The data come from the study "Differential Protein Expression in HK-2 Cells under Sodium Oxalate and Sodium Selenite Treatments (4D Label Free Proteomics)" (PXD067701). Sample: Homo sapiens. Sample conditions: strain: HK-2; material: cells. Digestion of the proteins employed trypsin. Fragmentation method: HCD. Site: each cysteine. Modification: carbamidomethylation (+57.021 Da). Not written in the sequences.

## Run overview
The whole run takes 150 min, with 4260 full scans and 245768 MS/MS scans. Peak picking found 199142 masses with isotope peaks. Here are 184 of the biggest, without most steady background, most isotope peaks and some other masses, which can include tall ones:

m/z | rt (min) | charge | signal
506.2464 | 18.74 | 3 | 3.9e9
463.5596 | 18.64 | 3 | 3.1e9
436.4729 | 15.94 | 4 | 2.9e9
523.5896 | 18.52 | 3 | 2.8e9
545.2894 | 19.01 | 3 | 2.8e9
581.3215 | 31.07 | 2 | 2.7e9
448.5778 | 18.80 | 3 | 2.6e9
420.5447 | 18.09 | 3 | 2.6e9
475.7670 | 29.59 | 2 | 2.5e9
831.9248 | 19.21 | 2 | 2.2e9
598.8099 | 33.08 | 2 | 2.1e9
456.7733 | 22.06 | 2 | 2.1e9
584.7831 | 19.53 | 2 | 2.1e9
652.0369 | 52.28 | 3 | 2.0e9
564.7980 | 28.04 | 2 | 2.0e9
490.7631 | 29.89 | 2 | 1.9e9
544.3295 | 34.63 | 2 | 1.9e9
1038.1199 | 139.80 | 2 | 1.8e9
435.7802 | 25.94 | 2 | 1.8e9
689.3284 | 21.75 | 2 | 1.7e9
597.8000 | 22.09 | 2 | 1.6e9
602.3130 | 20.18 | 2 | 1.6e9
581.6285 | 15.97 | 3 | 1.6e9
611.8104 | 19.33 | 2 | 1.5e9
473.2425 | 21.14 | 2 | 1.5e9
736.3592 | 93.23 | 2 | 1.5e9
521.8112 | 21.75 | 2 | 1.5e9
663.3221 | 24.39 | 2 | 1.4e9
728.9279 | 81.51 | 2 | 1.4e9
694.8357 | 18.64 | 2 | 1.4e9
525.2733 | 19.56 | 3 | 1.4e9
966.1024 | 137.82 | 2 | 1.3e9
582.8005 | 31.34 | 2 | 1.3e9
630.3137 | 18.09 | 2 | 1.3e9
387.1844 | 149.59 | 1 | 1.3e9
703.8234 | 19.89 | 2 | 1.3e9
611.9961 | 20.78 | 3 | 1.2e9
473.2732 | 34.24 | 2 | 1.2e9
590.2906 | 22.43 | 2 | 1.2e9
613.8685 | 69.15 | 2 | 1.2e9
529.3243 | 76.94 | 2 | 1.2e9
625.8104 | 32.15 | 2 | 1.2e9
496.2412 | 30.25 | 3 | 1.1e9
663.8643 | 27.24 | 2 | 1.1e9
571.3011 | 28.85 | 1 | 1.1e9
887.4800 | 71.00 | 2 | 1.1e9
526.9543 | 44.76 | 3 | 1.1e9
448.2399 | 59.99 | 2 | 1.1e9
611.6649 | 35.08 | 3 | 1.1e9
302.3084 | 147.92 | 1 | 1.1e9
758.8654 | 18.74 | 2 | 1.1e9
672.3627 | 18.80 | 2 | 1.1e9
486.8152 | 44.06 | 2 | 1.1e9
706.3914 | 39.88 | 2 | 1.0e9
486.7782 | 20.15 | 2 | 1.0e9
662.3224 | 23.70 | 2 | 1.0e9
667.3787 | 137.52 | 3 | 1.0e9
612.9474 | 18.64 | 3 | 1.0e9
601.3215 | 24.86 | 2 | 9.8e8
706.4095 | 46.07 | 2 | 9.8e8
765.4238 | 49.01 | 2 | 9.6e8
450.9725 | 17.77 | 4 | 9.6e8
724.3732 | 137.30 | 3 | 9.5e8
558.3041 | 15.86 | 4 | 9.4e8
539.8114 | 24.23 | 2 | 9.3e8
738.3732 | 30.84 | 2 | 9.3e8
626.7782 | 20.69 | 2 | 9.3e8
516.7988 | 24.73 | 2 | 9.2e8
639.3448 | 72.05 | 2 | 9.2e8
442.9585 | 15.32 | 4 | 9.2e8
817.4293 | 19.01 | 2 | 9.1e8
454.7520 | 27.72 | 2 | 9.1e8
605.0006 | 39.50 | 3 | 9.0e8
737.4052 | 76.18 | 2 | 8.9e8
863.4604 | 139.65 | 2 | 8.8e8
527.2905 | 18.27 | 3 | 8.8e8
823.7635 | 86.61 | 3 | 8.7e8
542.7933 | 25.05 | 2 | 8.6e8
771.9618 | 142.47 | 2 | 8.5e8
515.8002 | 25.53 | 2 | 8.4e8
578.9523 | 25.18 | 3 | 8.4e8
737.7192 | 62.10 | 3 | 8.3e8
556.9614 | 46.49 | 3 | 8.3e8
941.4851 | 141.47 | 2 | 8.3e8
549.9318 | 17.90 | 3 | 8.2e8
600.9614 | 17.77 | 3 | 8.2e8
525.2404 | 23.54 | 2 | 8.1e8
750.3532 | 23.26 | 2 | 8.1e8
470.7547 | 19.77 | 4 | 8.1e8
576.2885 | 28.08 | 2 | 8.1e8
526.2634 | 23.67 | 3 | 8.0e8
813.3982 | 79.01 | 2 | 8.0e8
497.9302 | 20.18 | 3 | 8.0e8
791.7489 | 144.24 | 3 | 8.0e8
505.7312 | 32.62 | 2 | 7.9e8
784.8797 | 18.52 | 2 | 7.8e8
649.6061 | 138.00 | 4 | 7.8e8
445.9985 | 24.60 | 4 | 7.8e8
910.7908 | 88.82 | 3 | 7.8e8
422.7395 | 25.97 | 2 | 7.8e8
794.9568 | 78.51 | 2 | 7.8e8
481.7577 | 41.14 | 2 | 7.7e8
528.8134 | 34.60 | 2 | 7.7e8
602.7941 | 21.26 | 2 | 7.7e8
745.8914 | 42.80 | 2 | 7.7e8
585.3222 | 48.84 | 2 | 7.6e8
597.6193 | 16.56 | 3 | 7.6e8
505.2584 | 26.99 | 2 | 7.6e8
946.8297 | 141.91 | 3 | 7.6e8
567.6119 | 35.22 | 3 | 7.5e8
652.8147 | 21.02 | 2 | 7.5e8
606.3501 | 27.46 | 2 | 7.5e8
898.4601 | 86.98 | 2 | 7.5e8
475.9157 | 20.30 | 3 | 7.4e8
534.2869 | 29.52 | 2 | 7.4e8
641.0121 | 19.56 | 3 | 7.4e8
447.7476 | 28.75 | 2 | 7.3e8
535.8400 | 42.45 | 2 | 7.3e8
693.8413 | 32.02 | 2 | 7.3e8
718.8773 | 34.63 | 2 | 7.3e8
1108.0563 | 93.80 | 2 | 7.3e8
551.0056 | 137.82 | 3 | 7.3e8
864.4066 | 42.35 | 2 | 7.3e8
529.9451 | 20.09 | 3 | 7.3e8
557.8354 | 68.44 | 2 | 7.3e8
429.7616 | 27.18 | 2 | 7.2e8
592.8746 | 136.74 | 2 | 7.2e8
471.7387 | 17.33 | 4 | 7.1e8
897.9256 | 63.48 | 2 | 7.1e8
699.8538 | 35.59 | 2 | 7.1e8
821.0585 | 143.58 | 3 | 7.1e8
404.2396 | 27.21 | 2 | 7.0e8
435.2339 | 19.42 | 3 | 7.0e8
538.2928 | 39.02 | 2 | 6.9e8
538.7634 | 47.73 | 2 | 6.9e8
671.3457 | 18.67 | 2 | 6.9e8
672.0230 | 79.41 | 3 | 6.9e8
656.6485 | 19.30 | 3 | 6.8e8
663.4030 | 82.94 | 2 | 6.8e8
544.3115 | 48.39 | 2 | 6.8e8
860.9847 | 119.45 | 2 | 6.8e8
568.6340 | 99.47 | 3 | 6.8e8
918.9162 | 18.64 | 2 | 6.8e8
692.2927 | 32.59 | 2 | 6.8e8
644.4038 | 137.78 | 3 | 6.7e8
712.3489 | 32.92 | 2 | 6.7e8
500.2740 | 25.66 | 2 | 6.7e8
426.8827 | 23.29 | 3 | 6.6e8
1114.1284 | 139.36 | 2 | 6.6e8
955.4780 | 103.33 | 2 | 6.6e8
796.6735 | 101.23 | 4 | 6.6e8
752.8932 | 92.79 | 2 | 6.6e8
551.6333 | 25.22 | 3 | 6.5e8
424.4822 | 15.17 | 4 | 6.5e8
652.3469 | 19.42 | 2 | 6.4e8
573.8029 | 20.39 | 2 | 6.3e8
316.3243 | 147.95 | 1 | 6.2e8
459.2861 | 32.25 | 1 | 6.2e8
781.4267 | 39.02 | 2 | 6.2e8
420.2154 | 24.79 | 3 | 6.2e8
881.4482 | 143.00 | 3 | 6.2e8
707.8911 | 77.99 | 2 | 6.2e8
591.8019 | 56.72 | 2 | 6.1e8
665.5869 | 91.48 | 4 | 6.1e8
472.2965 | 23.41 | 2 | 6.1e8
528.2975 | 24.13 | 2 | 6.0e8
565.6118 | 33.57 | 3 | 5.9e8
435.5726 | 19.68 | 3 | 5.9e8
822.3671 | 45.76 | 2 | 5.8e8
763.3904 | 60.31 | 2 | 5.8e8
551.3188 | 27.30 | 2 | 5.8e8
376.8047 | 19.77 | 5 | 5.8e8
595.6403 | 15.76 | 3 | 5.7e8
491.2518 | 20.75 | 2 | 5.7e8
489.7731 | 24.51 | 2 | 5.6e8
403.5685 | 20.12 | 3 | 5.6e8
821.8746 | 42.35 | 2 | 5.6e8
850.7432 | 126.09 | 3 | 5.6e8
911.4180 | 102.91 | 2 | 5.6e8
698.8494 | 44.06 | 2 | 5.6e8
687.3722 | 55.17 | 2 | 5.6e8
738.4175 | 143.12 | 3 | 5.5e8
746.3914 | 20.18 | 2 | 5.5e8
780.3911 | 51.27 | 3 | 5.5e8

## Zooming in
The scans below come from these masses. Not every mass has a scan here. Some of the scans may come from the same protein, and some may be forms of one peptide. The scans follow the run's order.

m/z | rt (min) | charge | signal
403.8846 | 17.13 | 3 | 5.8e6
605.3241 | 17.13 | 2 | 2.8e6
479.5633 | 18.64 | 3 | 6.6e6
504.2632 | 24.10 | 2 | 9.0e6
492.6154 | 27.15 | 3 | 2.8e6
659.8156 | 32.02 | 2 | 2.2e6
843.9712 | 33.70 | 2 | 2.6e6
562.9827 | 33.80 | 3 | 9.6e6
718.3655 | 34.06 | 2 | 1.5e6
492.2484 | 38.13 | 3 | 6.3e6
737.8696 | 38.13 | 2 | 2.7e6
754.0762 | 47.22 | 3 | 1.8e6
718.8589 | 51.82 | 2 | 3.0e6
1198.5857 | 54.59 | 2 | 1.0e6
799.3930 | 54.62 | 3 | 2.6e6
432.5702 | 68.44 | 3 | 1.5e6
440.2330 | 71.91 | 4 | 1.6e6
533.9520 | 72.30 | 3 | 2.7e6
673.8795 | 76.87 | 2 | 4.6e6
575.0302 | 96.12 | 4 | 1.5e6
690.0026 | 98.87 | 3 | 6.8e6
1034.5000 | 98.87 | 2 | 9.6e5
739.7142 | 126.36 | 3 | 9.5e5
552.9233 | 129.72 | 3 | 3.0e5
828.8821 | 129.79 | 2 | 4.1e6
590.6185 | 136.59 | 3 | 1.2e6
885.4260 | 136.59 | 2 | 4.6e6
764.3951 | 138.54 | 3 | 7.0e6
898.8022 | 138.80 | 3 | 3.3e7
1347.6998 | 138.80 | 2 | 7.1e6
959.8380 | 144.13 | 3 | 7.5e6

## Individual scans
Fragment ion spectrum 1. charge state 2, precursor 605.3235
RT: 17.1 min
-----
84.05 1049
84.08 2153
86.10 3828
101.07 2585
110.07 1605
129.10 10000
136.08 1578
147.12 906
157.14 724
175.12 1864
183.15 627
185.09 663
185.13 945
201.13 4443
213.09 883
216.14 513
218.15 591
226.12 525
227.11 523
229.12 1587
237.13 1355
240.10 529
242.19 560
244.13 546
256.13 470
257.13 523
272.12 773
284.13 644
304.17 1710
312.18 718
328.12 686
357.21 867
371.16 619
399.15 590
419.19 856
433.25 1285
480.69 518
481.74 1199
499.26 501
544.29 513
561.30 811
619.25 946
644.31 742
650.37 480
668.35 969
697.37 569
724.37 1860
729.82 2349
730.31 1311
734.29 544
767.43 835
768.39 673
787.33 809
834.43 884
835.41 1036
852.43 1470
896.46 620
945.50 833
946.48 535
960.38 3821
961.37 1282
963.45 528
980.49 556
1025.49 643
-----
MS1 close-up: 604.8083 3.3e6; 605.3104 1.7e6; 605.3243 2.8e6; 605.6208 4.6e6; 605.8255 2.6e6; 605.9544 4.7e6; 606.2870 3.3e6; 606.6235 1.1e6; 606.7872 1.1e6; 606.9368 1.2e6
Possible identities:
* LAEEVEQVHR 0.85
Fragment assignments: 84.05 (imm. E-H2O), 86.10 (imm. L/I), 101.07 (imm. Q), 110.07 (imm. H), 157.14 (a2), 175.12 (y1), 185.13 (b2), 312.18 (y2), 668.35 (y5), 767.43 (y6), 896.46 (y7), 1025.49 (y8)

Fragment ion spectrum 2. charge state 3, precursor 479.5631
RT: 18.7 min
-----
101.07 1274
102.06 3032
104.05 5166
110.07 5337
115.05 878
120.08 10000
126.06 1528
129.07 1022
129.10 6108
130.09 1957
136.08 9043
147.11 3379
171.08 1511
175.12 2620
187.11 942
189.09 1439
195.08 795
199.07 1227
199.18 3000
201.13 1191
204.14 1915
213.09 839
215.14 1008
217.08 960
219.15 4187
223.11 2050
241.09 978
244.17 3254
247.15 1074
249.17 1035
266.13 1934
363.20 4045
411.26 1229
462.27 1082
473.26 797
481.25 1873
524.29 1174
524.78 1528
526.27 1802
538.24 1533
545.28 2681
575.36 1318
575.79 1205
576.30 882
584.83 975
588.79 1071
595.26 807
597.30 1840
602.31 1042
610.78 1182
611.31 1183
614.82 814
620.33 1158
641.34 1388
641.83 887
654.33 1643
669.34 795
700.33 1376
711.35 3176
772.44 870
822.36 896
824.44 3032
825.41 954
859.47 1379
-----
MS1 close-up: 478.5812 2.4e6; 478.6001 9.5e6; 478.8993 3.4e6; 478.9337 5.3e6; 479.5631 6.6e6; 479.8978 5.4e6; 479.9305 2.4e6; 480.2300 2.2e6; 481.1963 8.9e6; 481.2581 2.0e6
Possible identities:
* ESMGAHLNAYSTR 0.99
Fragment assignments: 102.06 (a1), 104.05 (imm. M), 110.07 (imm. H), 136.08 (imm. Y), 175.12 (y1), 189.09 (a2), 199.07 (b2-H2O), 217.08 (b2), 266.13 (int(GAH)), 363.20 (y3), 481.25 (y8(2+)), 526.27 (y4), 545.28 (y10(2+)), 597.30 (y5), 711.35 (y6), 822.36 (b8-H2O), 824.44 (y7)

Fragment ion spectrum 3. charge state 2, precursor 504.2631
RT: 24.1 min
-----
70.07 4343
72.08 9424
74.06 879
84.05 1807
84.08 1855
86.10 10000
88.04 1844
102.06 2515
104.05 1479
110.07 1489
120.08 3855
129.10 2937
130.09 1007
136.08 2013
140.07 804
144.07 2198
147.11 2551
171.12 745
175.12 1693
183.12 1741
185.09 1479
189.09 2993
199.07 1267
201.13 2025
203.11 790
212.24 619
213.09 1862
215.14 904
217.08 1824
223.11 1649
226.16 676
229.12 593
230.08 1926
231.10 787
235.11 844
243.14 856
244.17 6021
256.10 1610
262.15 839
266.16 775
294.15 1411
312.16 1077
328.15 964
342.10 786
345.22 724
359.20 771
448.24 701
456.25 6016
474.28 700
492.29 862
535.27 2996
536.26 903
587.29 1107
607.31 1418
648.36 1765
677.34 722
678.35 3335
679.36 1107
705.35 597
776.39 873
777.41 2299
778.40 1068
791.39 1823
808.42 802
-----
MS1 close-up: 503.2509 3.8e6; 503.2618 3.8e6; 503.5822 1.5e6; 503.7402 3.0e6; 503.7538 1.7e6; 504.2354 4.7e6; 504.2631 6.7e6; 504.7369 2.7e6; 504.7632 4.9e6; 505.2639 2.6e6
Possible identities:
* ETVADFTPK 0.99
Fragment assignments: 70.07 (imm. P), 72.08 (imm. V), 74.06 (imm. T), 84.05 (imm. E-H2O), 84.08 (imm. K-NH3), 88.04 (imm. D), 102.06 (a1), 120.08 (imm. F), 129.10 (y1-H2O), 130.09 (y1-NH3), 147.11 (y1), 203.11 (a2), 213.09 (b2-H2O), 226.16 (y2-H2O), 231.10 (b2), 244.17 (y2), 312.16 (b3-H2O), 345.22 (y3), 474.28 (y4-H2O), 492.29 (y4), 607.31 (y5), 678.35 (y6), 777.41 (y7)

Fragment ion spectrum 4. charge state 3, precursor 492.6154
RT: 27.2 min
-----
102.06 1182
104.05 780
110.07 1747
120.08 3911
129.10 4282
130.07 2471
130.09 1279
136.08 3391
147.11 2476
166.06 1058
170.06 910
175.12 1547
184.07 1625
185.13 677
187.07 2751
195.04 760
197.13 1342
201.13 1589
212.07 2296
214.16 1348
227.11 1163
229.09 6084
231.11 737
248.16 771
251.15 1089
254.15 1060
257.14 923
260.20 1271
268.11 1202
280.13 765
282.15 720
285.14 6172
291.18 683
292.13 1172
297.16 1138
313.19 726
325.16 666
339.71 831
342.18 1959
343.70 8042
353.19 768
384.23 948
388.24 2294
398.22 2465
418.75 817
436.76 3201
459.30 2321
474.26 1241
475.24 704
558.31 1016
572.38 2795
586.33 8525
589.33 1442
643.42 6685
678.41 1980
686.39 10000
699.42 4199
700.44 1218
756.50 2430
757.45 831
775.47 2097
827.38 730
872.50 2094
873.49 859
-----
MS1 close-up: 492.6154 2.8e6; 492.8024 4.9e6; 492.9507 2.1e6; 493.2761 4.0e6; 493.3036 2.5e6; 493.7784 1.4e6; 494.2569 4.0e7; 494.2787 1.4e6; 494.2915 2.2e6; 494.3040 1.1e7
Possible identities:
* QLGAYAPPPHVIGR 0.85
Fragment assignments: 110.07 (imm. H), 136.08 (imm. Y), 175.12 (y1), 214.16 (a2), 282.15 (b3-NH3), 291.18 (y5(2+)), 339.71 (y6(2+)), 353.19 (b4-NH3), 388.24 (y7(2+)), 436.76 (y8(2+)), 589.33 (y11(2+)), 678.41 (y6), 775.47 (y7)

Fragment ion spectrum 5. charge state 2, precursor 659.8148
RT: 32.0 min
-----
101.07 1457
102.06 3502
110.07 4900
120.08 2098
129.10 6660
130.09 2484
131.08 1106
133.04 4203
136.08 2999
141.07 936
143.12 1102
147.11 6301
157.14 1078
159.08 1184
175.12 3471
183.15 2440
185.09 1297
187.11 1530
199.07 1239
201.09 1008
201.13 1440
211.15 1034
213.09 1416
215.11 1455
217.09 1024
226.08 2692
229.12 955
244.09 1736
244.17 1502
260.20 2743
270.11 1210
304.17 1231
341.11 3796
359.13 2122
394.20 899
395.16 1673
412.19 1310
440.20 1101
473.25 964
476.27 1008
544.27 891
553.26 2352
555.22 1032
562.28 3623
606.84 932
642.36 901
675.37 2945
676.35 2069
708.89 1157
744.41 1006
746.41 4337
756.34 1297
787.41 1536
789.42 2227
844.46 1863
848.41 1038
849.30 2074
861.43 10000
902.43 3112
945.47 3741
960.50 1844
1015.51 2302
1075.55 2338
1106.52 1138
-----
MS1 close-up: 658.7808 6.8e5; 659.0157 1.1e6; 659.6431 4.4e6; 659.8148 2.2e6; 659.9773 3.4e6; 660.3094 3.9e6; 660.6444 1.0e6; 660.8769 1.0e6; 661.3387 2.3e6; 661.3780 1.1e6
Possible identities:
* ENDVDALCNLR 0.99
Fragment assignments: 102.06 (a1), 133.04 (imm. C(cam)), 175.12 (y1), 226.08 (b2-H2O), 244.09 (b2), 341.11 (b3-H2O), 359.13 (b3), 562.28 (y4), 675.37 (y5), 746.41 (y6), 861.43 (y7), 960.50 (y8)

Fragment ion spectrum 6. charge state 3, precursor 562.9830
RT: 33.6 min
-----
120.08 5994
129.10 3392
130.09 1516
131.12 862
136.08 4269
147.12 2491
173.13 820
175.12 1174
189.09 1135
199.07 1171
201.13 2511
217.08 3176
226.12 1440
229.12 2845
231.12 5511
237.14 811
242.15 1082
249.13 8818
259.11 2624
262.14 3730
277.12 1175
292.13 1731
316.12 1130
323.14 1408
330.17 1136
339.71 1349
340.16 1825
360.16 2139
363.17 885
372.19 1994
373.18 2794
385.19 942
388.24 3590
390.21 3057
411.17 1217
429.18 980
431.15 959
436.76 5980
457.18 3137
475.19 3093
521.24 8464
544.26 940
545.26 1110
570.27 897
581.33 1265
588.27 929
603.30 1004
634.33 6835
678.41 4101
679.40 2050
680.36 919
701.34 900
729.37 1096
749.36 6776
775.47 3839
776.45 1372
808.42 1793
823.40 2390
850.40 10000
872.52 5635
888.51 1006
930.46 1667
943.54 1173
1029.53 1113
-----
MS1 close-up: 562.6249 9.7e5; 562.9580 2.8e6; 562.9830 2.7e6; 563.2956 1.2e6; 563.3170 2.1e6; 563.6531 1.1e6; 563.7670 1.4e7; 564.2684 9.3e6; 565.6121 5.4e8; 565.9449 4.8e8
Against scan 4, the neutral mass is about 211.10 Da heavier. The peaks in common include scan 4's y1, y6, y6(2+), y7, y7(2+) and y8(2+).
Possible identities:
* NPQLGAYAPPPHVIGR 0.90
Fragment assignments: 136.08 (imm. Y), 175.12 (y1), 242.15 (int(LGA)), 292.13 (int(GAY)), 323.14 (b3-NH3), 339.71 (y6(2+)), 340.16 (b3), 363.17 (int(GAYA)), 388.24 (y7(2+)), 436.76 (y8(2+)), 678.41 (y6), 775.47 (y7), 872.52 (y8)

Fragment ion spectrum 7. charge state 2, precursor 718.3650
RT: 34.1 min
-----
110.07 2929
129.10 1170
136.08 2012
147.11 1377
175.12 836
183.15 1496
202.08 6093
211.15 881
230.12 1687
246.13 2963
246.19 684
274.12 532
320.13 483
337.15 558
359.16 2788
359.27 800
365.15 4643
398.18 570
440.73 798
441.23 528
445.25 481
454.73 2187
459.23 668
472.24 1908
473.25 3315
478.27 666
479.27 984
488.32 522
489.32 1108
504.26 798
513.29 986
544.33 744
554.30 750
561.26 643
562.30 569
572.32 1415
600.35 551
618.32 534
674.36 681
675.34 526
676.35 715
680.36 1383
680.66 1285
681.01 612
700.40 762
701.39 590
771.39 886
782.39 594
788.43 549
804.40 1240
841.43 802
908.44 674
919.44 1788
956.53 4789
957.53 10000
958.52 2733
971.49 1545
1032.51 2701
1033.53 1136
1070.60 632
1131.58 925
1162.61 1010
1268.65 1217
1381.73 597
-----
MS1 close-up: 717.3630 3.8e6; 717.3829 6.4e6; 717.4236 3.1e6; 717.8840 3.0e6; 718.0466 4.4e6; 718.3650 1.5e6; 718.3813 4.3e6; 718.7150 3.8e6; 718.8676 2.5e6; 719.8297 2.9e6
Possible identities:
* CIGNNSAAAVSMLK 0.25
Fragment assignments: 129.10 (y1-H2O), 147.11 (y1), 246.13 (a2), 274.12 (b2), 478.27 (y4), 1162.61 (y12)

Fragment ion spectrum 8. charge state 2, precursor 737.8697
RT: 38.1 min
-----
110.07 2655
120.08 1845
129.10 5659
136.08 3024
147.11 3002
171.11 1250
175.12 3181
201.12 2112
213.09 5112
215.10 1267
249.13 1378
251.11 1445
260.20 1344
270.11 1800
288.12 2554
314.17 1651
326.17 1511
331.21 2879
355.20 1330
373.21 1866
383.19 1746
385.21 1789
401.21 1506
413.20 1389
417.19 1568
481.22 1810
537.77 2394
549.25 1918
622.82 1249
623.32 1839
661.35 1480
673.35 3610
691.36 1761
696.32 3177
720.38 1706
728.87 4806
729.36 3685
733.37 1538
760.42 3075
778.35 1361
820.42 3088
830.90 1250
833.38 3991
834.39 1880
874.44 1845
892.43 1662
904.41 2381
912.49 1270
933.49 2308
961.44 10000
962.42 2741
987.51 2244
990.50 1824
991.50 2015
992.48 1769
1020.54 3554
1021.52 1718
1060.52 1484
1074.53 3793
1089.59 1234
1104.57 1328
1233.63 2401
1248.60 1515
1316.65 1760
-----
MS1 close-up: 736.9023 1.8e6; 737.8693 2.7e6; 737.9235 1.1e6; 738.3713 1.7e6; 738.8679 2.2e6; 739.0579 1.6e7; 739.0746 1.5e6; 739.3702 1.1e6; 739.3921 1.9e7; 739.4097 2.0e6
Possible identities:
* ETGLLGAHFVCDR 0.99
Fragment assignments: 110.07 (imm. H), 120.08 (imm. F), 175.12 (y1), 213.09 (b2-H2O), 270.11 (b3-H2O), 288.12 (b3), 373.21 (a4), 383.19 (b4-H2O), 401.21 (b4), 417.19 (y6(2+)), 481.22 (y8(2+)), 537.77 (y9(2+)), 549.25 (y4), 622.82 (y11(2+)), 623.32 (y11(2+) isotope), 673.35 (y12(2+)), 696.32 (y5), 728.87 (precursor-H2O(2+)), 729.36 (precursor-NH3(2+)), 833.38 (y6), 904.41 (y7), 961.44 (y8), 1074.53 (y9)

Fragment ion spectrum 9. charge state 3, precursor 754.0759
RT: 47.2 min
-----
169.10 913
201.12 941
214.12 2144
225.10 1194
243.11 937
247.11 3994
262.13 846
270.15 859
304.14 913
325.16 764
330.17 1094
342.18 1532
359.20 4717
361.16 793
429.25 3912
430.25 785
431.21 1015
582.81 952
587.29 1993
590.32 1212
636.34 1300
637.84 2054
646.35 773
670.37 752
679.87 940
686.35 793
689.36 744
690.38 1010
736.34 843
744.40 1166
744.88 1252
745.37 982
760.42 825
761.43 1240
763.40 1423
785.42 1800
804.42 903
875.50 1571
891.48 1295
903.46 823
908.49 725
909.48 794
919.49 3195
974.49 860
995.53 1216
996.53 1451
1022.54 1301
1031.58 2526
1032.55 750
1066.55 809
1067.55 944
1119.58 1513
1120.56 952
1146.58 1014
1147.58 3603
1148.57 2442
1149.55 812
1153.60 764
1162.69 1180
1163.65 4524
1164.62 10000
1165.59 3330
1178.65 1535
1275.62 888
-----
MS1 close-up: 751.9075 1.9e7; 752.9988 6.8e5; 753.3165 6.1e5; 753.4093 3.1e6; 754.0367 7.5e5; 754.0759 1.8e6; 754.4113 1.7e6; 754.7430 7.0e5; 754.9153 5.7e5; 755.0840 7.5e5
Possible identities:
* SVPPATPATPTSPATVDAAVPGAGK 0.60
Fragment assignments: 169.10 (b2-H2O), 429.25 (y5), 785.42 (y9), 804.42 (b9-H2O), 919.49 (b10), 1153.60 (y13)

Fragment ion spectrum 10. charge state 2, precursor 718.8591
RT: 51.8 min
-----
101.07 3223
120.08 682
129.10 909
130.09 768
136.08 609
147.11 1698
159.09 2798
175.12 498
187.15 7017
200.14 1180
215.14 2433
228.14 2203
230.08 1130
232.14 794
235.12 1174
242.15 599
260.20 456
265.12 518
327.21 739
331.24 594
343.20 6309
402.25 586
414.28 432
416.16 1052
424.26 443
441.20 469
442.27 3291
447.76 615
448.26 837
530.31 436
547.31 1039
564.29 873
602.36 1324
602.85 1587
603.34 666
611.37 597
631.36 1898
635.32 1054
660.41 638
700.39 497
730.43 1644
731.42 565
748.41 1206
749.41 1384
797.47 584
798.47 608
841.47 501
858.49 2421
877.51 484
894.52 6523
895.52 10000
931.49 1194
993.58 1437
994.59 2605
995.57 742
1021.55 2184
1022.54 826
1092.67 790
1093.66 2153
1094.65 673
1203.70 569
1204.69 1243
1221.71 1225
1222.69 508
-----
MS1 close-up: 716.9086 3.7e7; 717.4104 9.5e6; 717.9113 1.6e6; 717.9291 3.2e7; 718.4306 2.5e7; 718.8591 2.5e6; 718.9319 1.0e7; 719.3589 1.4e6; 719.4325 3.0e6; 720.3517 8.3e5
Possible identities:
* DNWYQVTQGIGR 0.99
Fragment assignments: 101.07 (imm. Q), 136.08 (imm. Y), 159.09 (imm. W), 175.12 (y1), 230.08 (b2), 232.14 (y2), 402.25 (y4), 416.16 (b3), 530.31 (y5), 631.36 (y6), 730.43 (y7), 841.47 (y8-NH3), 858.49 (y8), 1021.55 (y9)

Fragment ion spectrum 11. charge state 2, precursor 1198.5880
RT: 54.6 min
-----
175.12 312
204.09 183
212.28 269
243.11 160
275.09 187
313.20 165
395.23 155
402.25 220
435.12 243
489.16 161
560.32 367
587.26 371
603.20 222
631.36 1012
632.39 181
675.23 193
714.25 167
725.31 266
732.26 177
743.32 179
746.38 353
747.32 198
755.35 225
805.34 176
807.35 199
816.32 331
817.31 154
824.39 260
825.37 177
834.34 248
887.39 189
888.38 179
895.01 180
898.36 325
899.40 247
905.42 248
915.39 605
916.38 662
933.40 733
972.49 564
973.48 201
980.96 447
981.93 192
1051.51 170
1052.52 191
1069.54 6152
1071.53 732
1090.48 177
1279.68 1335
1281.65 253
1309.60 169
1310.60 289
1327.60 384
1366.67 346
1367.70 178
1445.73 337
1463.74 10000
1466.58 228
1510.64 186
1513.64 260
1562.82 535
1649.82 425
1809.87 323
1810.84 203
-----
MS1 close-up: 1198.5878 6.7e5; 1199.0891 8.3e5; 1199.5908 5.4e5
Possible identities:
* ALQNCCSVPSPLPPEDAGTGGLR 0.99
Fragment assignments: 175.12 (y1), 402.25 (y4), 435.12 (int(NCC)), 560.32 (y6), 587.26 (b5), 631.36 (y7), 746.38 (y8), 816.32 (b7-H2O), 817.31 (b7-NH3), 834.34 (b7), 915.39 (b8-H2O), 916.38 (b8-NH3), 933.40 (b8), 972.49 (y10), 1051.51 (y11-H2O), 1052.52 (y11-NH3), 1069.54 (y11), 1279.68 (y13), 1309.60 (b12-H2O), 1310.60 (b12-NH3), 1327.60 (b12), 1366.67 (y14), 1445.73 (y15-H2O), 1463.74 (y15), 1562.82 (y16), 1649.82 (y17), 1809.87 (y18)

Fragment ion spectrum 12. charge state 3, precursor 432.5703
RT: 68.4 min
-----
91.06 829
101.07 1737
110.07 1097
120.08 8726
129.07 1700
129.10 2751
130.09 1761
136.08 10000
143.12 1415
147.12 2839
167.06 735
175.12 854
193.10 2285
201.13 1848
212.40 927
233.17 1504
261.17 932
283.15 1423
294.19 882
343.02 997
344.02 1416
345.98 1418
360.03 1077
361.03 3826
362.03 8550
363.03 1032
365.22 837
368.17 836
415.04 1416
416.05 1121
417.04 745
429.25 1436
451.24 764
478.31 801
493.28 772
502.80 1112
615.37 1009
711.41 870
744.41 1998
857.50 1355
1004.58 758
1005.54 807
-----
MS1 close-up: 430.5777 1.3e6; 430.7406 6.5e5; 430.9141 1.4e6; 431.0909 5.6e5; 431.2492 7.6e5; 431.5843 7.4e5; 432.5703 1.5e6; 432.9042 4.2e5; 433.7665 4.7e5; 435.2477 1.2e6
Possible identities:
* AGYFLEHLAFK 0.99
Fragment assignments: 101.07 (a2), 110.07 (imm. H), 120.08 (imm. F), 129.07 (b2), 129.10 (y1-H2O), 130.09 (y1-NH3), 136.08 (imm. Y), 147.12 (y1), 294.19 (y2), 365.22 (y3), 368.17 (int(GYF)), 429.25 (y7(2+)), 478.31 (y4), 493.28 (int(LEHL)), 502.80 (y8(2+)), 615.37 (y5), 744.41 (y6), 857.50 (y7), 1004.58 (y8)

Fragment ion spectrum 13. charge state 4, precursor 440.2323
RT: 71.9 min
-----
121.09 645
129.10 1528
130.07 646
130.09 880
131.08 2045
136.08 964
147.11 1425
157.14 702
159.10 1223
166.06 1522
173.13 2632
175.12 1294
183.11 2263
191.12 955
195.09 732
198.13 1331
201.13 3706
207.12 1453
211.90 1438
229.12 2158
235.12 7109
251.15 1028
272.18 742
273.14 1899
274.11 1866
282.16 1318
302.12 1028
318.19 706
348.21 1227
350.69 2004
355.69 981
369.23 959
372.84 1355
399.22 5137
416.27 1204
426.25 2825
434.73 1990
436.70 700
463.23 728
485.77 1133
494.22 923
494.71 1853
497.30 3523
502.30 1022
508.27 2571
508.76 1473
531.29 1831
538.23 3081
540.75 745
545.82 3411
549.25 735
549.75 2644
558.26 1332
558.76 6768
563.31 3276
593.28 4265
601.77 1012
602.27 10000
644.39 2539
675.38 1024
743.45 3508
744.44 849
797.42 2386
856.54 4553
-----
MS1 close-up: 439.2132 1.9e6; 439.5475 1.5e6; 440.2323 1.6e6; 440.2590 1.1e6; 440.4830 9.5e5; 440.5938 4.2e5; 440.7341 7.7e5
Possible identities:
* SADWLGLFAPHHGPPR 0.99
Fragment assignments: 131.08 (a2), 159.10 (imm. W), 175.12 (y1), 282.16 (y5(2+)), 350.69 (y6(2+)), 369.23 (y3), 399.22 (y7(2+)), 426.25 (y4), 434.73 (y8(2+)), 508.27 (y9(2+)), 563.31 (y5), 797.42 (y7)
Likely also present: LDPHLVLDQLR, 3+, precursor 440.26. Ions: 229.12 (b2), 416.27 (y3), 463.23 (b4), 531.29 (y4), 675.38 (b6), 856.54 (y7)

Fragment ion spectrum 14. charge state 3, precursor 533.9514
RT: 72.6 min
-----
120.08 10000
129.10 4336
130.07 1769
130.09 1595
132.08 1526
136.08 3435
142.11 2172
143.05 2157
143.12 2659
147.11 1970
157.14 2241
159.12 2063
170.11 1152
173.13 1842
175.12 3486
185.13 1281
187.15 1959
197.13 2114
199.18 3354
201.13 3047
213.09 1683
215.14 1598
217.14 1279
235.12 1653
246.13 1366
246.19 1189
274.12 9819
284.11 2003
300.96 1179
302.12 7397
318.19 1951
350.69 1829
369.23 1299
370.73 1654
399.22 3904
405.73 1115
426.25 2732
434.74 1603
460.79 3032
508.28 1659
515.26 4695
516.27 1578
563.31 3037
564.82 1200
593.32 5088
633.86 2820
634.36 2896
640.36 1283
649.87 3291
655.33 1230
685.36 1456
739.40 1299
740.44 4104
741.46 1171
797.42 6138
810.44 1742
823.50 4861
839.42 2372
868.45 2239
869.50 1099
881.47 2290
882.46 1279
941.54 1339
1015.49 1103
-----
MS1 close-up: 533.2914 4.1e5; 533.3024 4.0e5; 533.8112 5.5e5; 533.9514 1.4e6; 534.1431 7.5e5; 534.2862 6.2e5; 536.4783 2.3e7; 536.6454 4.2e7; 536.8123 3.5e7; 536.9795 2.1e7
Against scan 13, the neutral mass is about 158.07 Da lighter. Shared peaks include scan 13's y3, y4, y5, y6(2+), y7, y7(2+), y8(2+) and y9(2+).
Possible identities:
* DWLGLFAPHHGPPR 0.99
Fragment assignments: 120.08 (imm. F), 175.12 (y1), 274.12 (a2), 284.11 (b2-H2O), 302.12 (b2), 318.19 (int(GLF)), 350.69 (y6(2+)), 369.23 (y3), 399.22 (y7(2+)), 426.25 (y4), 434.74 (y8(2+)), 508.28 (y9(2+)), 563.31 (y5), 564.82 (y10(2+)), 593.32 (y11(2+)), 649.87 (y12(2+)), 797.42 (y7), 868.45 (y8), 882.46 (b8-H2O)

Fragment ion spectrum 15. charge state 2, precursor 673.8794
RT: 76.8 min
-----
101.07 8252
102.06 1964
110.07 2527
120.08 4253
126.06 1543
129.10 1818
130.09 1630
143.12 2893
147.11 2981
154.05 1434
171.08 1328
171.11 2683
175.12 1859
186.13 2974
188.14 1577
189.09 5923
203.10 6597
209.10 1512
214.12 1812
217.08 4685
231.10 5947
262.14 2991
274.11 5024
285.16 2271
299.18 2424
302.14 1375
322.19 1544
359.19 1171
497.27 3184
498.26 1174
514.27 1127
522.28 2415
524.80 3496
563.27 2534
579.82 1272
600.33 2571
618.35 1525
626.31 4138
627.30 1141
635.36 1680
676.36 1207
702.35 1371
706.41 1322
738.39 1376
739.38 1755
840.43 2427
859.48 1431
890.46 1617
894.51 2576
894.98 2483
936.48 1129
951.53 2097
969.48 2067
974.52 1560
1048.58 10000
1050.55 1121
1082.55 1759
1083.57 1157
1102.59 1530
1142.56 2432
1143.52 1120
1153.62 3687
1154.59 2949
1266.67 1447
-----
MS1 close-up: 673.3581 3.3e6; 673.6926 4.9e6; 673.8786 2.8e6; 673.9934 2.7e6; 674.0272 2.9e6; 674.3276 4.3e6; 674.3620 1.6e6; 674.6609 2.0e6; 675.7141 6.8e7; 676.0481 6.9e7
Possible identities:
* LGQPGSTALDLFK 0.99
Fragment assignments: 101.07 (imm. Q), 120.08 (imm. F), 129.10 (y1-H2O), 130.09 (y1-NH3), 143.12 (a2), 147.11 (y1), 171.11 (b2), 299.18 (b3), 522.28 (b6-H2O), 524.80 (y10(2+)), 579.82 (y11-H2O(2+)), 618.35 (y5-NH3), 894.51 (y8), 951.53 (y9), 1048.58 (y10)

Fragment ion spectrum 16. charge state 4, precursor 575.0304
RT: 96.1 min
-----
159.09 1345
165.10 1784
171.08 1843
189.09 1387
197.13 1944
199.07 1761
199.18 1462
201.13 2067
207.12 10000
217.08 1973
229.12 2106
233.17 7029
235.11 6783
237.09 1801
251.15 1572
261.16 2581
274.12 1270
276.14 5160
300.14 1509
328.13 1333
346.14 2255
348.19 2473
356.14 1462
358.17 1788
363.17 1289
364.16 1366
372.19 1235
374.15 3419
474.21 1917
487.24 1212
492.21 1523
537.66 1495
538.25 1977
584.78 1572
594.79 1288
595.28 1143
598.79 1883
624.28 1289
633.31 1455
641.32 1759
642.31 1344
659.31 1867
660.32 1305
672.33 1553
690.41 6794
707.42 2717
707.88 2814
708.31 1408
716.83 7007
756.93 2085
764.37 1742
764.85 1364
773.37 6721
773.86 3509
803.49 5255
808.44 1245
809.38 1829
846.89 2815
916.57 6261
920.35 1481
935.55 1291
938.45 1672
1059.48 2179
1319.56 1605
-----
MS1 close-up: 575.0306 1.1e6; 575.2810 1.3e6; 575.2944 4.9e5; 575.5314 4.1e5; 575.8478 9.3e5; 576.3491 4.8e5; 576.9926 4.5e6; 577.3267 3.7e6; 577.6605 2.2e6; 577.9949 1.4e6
Possible identities:
* ESFQIFLDELHEHGQLHSM 0.99
Fragment assignments: 189.09 (a2), 199.07 (b2-H2O), 217.08 (b2), 237.09 (y2), 346.14 (b3-H2O), 356.14 (y3-H2O), 358.17 (int(LDE)), 363.17 (int(SFQ)), 374.15 (y3), 474.21 (b4-H2O), 487.24 (y4), 492.21 (b4), 538.25 (y9(2+)), 594.79 (y10(2+)), 659.31 (y11(2+)), 672.33 (y6), 708.31 (y12-NH3(2+)), 716.83 (y12(2+)), 764.37 (y13-H2O(2+)), 764.85 (y13-NH3(2+)), 773.37 (y13(2+)), 809.38 (y7), 846.89 (y14(2+))

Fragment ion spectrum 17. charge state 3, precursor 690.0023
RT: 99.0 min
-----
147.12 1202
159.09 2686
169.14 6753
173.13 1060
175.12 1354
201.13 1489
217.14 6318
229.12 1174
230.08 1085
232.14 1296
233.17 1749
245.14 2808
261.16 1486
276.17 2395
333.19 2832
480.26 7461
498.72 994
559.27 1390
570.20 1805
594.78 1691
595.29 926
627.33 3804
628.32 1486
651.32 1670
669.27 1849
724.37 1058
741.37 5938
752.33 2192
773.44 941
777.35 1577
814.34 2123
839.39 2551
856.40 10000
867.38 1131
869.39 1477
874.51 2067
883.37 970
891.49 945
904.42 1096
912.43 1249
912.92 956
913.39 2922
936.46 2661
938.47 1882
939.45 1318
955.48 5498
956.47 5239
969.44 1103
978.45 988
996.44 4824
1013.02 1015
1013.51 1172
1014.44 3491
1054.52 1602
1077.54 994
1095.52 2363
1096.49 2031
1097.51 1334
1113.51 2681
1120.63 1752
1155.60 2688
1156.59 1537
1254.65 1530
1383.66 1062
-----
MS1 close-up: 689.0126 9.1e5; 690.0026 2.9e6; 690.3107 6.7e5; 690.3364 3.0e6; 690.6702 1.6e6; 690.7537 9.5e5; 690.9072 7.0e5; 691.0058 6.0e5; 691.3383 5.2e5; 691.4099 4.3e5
Possible identities:
* LMMDGHEVTVVDNFFTGR 0.99
Fragment assignments: 173.13 (int(VT-CO)), 175.12 (y1), 201.13 (int(VT)), 217.14 (a2), 229.12 (int(EV)), 230.08 (int(DN)), 232.14 (y2), 245.14 (b2), 333.19 (y3), 480.26 (y4), 498.72 (b9-H2O(2+)), 627.33 (y5), 741.37 (y6), 814.34 (b7), 839.39 (y7-NH3), 856.40 (y7), 912.43 (y16(2+)), 913.39 (b8), 955.48 (y8), 969.44 (y17-NH3(2+)), 996.44 (b9-H2O), 1014.44 (b9), 1054.52 (y9), 1095.52 (b10-H2O), 1113.51 (b10), 1155.60 (y10), 1254.65 (y11), 1383.66 (y12)

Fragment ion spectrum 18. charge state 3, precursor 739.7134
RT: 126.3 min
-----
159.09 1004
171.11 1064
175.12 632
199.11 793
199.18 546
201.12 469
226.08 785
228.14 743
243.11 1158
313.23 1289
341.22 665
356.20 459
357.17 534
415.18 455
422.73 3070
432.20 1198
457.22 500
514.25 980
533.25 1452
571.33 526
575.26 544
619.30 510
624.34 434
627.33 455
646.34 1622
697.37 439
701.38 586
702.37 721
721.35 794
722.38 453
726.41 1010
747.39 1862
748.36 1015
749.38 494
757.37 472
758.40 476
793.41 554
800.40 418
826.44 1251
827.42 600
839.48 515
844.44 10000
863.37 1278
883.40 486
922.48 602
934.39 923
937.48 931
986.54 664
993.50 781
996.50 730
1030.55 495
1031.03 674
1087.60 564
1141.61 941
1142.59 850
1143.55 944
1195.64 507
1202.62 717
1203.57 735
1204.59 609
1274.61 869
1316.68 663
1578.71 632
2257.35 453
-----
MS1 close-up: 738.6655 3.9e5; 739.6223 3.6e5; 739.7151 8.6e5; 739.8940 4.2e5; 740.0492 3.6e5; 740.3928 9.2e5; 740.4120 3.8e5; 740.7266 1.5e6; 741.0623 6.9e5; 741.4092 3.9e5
Possible identities:
* LGGIPWTYAEDAVPTLTPCR 0.99
Fragment assignments: 159.09 (imm. W), 171.11 (b2), 175.12 (y1), 199.11 (int(PT)), 228.14 (b3), 313.23 (a4), 341.22 (b4), 415.18 (y3-NH3), 422.73 (y7(2+)), 432.20 (y3), 533.25 (y4), 624.34 (b6), 646.34 (y5), 747.39 (y6), 826.44 (y7-H2O), 827.42 (y7-NH3), 844.44 (y7), 1203.57 (b11), 1274.61 (b12)

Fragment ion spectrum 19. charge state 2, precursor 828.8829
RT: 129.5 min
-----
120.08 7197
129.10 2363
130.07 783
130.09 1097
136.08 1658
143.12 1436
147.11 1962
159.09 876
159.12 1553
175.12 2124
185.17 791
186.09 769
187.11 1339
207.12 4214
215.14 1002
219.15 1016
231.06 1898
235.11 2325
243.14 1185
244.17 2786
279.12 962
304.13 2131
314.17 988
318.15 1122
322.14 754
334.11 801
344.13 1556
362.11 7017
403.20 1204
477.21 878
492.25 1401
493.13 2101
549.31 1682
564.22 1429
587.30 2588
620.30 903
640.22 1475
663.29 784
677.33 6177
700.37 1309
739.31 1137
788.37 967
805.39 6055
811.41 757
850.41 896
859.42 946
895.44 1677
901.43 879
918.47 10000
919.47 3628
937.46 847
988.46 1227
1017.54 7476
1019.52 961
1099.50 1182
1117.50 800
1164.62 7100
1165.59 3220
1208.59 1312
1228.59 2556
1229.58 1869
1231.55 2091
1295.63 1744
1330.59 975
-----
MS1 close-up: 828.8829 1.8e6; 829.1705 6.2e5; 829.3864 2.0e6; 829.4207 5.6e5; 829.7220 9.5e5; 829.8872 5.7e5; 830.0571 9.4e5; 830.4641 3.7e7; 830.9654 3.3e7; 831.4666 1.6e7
Possible identities:
* DDMMFVLQGQWMR 0.99
Fragment assignments: 120.08 (imm. F), 159.09 (imm. W), 175.12 (y1), 186.09 (int(QG)), 231.06 (b2), 279.12 (int(MF)), 334.11 (a3), 362.11 (b3), 403.20 (y6(2+)), 492.25 (y3), 620.30 (y4), 640.22 (b5), 677.33 (y5), 788.37 (y6-NH3), 805.39 (y6), 901.43 (y7-NH3), 918.47 (y7), 1017.54 (y8), 1164.62 (y9), 1295.63 (y10)

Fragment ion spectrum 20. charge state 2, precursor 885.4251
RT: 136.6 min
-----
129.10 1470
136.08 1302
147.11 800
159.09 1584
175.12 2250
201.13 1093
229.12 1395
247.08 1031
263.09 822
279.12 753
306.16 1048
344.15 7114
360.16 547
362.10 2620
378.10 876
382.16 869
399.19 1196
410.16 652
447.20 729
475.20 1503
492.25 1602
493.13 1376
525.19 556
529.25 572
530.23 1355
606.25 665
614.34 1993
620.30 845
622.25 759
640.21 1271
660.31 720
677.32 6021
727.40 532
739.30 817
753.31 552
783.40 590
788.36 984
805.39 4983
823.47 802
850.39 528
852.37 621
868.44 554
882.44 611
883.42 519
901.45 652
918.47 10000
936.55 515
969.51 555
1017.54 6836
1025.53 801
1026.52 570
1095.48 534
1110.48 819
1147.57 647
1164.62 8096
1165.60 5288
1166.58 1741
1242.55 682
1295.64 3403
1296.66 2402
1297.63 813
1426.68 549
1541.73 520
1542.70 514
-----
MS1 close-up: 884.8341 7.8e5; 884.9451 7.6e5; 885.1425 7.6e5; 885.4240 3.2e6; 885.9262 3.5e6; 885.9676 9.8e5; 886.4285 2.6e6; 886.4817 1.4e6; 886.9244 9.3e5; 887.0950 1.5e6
Against scan 19, this peptide measures about 113.08 Da heavier. The peaks in common include that scan's y3, y4, y5, y6, y7, y8, y9 and y10. Moved by the same mass: scan 19's b2 to 344.15 (b3 here), b3 to 475.20 (b4 here), b5 to 753.31 (b6 here).
Possible identities:
* IDDMMFVLQGQWMR 0.99
Fragment assignments: 159.09 (imm. W), 175.12 (y1), 201.13 (a2), 229.12 (b2), 247.08 (int(DM)), 263.09 (int(MM)), 279.12 (int(MF)), 306.16 (y2), 344.15 (b3), 362.10 (int(DDM)), 410.16 (int(MMF)), 447.20 (a4), 475.20 (b4), 492.25 (y3), 525.19 (int(DMMF)), 620.30 (y4), 660.31 (y5-NH3), 677.32 (y5), 753.31 (b6), 788.36 (y6-NH3), 805.39 (y6), 852.37 (b7), 901.45 (y7-NH3), 918.47 (y7), 1017.54 (y8), 1164.62 (y9), 1295.64 (y10), 1426.68 (y11), 1541.73 (y12)

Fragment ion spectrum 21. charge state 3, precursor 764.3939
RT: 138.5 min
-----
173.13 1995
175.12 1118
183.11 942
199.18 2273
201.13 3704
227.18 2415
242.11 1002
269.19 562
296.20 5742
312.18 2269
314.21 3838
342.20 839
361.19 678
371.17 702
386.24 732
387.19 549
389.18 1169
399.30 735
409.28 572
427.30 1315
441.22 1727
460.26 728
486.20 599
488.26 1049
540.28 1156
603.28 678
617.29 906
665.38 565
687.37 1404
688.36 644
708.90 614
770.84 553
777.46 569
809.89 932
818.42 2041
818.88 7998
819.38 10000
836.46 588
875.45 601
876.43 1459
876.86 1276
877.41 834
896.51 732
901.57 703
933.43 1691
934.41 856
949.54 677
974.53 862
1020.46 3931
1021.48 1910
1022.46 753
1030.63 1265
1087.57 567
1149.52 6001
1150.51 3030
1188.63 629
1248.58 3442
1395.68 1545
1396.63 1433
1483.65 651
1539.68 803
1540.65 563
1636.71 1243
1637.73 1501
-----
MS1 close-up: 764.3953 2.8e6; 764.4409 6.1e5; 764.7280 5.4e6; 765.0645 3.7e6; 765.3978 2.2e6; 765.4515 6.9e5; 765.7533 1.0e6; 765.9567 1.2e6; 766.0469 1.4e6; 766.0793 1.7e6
Possible identities:
* ISLLLDPGSFVESDMFVEHR 0.99
Fragment assignments: 173.13 (a2), 175.12 (y1), 183.11 (b2-H2O), 199.18 (int(LL-CO)), 201.13 (b2), 227.18 (int(LL)), 242.11 (int(PGS)), 296.20 (b3-H2O), 312.18 (y2), 314.21 (b3), 342.20 (int(LLD)), 389.18 (int(PGSF)), 399.30 (a4), 409.28 (b4-H2O), 427.30 (b4), 441.22 (y3), 488.26 (int(PGSFV)), 540.28 (y4), 687.37 (y5), 809.89 (y14-H2O(2+)), 818.42 (y6), 818.88 (y14(2+)), 819.38 (y14(2+) isotope), 896.51 (b9), 933.43 (y7), 1020.46 (y8), 1149.52 (y9), 1248.58 (y10), 1395.68 (y11), 1539.68 (y13)

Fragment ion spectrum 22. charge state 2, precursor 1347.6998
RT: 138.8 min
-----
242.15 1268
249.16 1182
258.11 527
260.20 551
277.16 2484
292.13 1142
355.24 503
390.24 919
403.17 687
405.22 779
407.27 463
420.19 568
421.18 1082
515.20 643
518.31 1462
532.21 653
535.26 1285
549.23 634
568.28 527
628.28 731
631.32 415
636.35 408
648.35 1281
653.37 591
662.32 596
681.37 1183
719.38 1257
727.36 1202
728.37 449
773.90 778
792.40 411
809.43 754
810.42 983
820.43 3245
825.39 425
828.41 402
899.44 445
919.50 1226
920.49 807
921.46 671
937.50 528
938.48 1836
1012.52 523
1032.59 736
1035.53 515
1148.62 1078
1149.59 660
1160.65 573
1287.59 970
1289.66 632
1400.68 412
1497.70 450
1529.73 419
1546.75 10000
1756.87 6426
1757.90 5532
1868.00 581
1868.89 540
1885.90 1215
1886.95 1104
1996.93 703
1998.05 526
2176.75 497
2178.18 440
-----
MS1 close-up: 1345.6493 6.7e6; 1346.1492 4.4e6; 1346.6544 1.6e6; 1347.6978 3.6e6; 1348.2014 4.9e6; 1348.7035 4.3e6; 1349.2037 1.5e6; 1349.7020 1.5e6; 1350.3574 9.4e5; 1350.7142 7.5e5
Possible identities:
* YLLQYQEPIPCEQLVTALCDIK 0.99
Fragment assignments: 242.15 (int(LQ)), 249.16 (a2), 258.11 (int(QE)), 260.20 (y2), 277.16 (b2), 292.13 (int(QY)), 355.24 (int(LLQ)), 390.24 (b3), 403.17 (int(YQE-H2O)), 405.22 (int(LQY)), 420.19 (int(QYQ)), 421.18 (int(YQE)), 515.20 (int(PCEQ)), 518.31 (b4), 535.26 (y4), 549.23 (int(QYQE)), 628.28 (int(PCEQL)), 631.32 (y5-NH3), 636.35 (y11-H2O(2+)), 648.35 (y5), 653.37 (a5), 681.37 (b5), 719.38 (y6), 727.36 (int(PCEQLV)), 773.90 (y13(2+)), 792.40 (b6-NH3), 809.43 (b6), 820.43 (y7), 919.50 (y8), 938.48 (b7), 1032.59 (y9), 1035.53 (b8), 1148.62 (b9), 1160.65 (y10)

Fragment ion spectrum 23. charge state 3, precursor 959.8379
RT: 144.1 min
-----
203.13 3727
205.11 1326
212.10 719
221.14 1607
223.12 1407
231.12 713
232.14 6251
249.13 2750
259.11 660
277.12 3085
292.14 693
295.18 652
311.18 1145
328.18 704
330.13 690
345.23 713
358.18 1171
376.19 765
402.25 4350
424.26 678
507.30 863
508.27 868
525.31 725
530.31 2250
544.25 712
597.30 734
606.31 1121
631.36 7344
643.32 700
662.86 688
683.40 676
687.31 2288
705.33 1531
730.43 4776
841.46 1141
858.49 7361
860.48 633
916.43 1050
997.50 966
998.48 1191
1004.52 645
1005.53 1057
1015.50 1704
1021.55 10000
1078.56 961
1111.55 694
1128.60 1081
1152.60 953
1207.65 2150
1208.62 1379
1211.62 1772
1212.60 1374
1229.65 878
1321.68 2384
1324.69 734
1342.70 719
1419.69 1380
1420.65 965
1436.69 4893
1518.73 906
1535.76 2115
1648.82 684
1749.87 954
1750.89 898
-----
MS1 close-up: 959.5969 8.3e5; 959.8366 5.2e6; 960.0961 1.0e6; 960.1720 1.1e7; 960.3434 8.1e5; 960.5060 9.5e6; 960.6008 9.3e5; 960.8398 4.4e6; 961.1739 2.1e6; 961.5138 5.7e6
Relative to scan 10, the neutral mass is about 1440.79 Da heavier. Recurring here: scan 10's y2, y4, y5, y6, y7, y8 and y9.
Possible identities:
* EFVGGNTPNVLTLVDNWYQVTQGIGR 0.99
Fragment assignments: 212.10 (int(PN)), 232.14 (y2), 249.13 (a2), 259.11 (b2-H2O), 277.12 (b2), 311.18 (int(PNV)), 345.23 (y3), 358.18 (b3-H2O), 376.19 (b3), 402.25 (y4), 424.26 (int(PNVL)), 525.31 (int(PNVLT)), 530.31 (y5), 631.36 (y6), 687.31 (b7-H2O), 705.33 (b7), 730.43 (y7), 841.46 (y8-NH3), 858.49 (y8), 916.43 (b9), 997.50 (b10-H2O), 998.48 (b10-NH3), 1004.52 (y9-NH3), 1015.50 (b10), 1021.55 (y9), 1078.56 (y19-NH3(2+)), 1111.55 (b11-NH3), 1128.60 (y20-H2O(2+)), 1207.65 (y10), 1211.62 (b12-H2O), 1212.60 (b12-NH3), 1229.65 (b12), 1321.68 (y11), 1324.69 (b13-H2O), 1342.70 (b13), 1419.69 (y12-NH3), 1436.69 (y12), 1518.73 (y13-NH3), 1535.76 (y13)

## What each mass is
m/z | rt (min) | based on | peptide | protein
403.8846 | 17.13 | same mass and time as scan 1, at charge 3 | LAEEVEQVHR | APOL2
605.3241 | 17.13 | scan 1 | LAEEVEQVHR | APOL2
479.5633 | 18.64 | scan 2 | ESMGAHLNAYSTR | UQCRC1
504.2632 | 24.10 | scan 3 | ETVADFTPK | PRPF40A
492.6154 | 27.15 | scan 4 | QLGAYAPPPHVIGR | APOL2
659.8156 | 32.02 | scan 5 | ENDVDALCNLR | PCCB
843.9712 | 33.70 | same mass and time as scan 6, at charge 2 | NPQLGAYAPPPHVIGR | APOL2
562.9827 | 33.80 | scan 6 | NPQLGAYAPPPHVIGR | APOL2
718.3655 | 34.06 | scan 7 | CIGNNSAAAVSMLK (only a guess) | PSMA4, if the peptide is right
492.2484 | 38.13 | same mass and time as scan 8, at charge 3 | ETGLLGAHFVCDR | UQCRC1
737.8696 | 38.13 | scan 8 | ETGLLGAHFVCDR | UQCRC1
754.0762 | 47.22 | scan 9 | SVPPATPATPTSPATVDAAVPGAGK (uncertain) | PPP1R18, if the peptide is right
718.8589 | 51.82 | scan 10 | DNWYQVTQGIGR | APOL2
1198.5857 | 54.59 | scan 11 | ALQNCCSVPSPLPPEDAGTGGLR | PPP1R18
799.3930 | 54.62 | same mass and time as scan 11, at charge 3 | ALQNCCSVPSPLPPEDAGTGGLR | PPP1R18
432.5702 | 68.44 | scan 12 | AGYFLEHLAFK | UQCRC1
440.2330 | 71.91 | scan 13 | SADWLGLFAPHHGPPR | NUDT19
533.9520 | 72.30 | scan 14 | DWLGLFAPHHGPPR | NUDT19
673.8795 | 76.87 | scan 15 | LGQPGSTALDLFK | PRPF40A
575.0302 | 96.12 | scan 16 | ESFQIFLDELHEHGQLHSM | PRPF40A
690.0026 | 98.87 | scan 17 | LMMDGHEVTVVDNFFTGR | UXS1
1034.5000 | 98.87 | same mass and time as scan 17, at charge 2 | LMMDGHEVTVVDNFFTGR | UXS1
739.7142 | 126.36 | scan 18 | LGGIPWTYAEDAVPTLTPCR | UQCRC1
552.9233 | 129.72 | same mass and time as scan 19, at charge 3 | DDMMFVLQGQWMR | UQCRC1
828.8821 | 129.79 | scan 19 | DDMMFVLQGQWMR | UQCRC1
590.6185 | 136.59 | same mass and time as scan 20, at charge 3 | IDDMMFVLQGQWMR | UQCRC1
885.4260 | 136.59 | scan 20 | IDDMMFVLQGQWMR | UQCRC1
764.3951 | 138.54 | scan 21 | ISLLLDPGSFVESDMFVEHR | PCCB
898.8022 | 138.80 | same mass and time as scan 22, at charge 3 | YLLQYQEPIPCEQLVTALCDIK | PSMA4
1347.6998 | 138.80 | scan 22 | YLLQYQEPIPCEQLVTALCDIK | PSMA4
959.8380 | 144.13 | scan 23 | EFVGGNTPNVLTLVDNWYQVTQGIGR | APOL2

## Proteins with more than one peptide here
- Scans 1, 4, 6, 10 and 23: 5 peptides of Apolipoprotein L2 (APOL2, Q9BQE5). These scans cover residues 102-111, 197-222 and 233-248 of its 337 residues.
- Scans 2, 8, 12, 18, 19 and 20: 6 peptides of Cytochrome b-c1 complex subunit 1, mitochondrial (UQCRC1, P31930). These scans cover residues 89-99, 114-126, 250-269, 350-362 and 365-378 of its 480 residues.
- Scans 3, 15 and 16: 3 peptides of Pre-mRNA-processing factor 40 homolog A (PRPF40A, O75400). These scans cover residues 367-375, 612-630 and 650-662 of its 957 residues.
- Scans 5 and 21: 2 peptides of Propionyl-CoA carboxylase beta chain, mitochondrial (PCCB, P05166). These scans cover residues 70-89 and 262-272 of its 539 residues.
- Scans 13 and 14: 2 peptides of Acyl-coenzyme A diphosphatase NUDT19 (NUDT19, A8MXV4). These scans cover residues 73-88 of its 375 residues.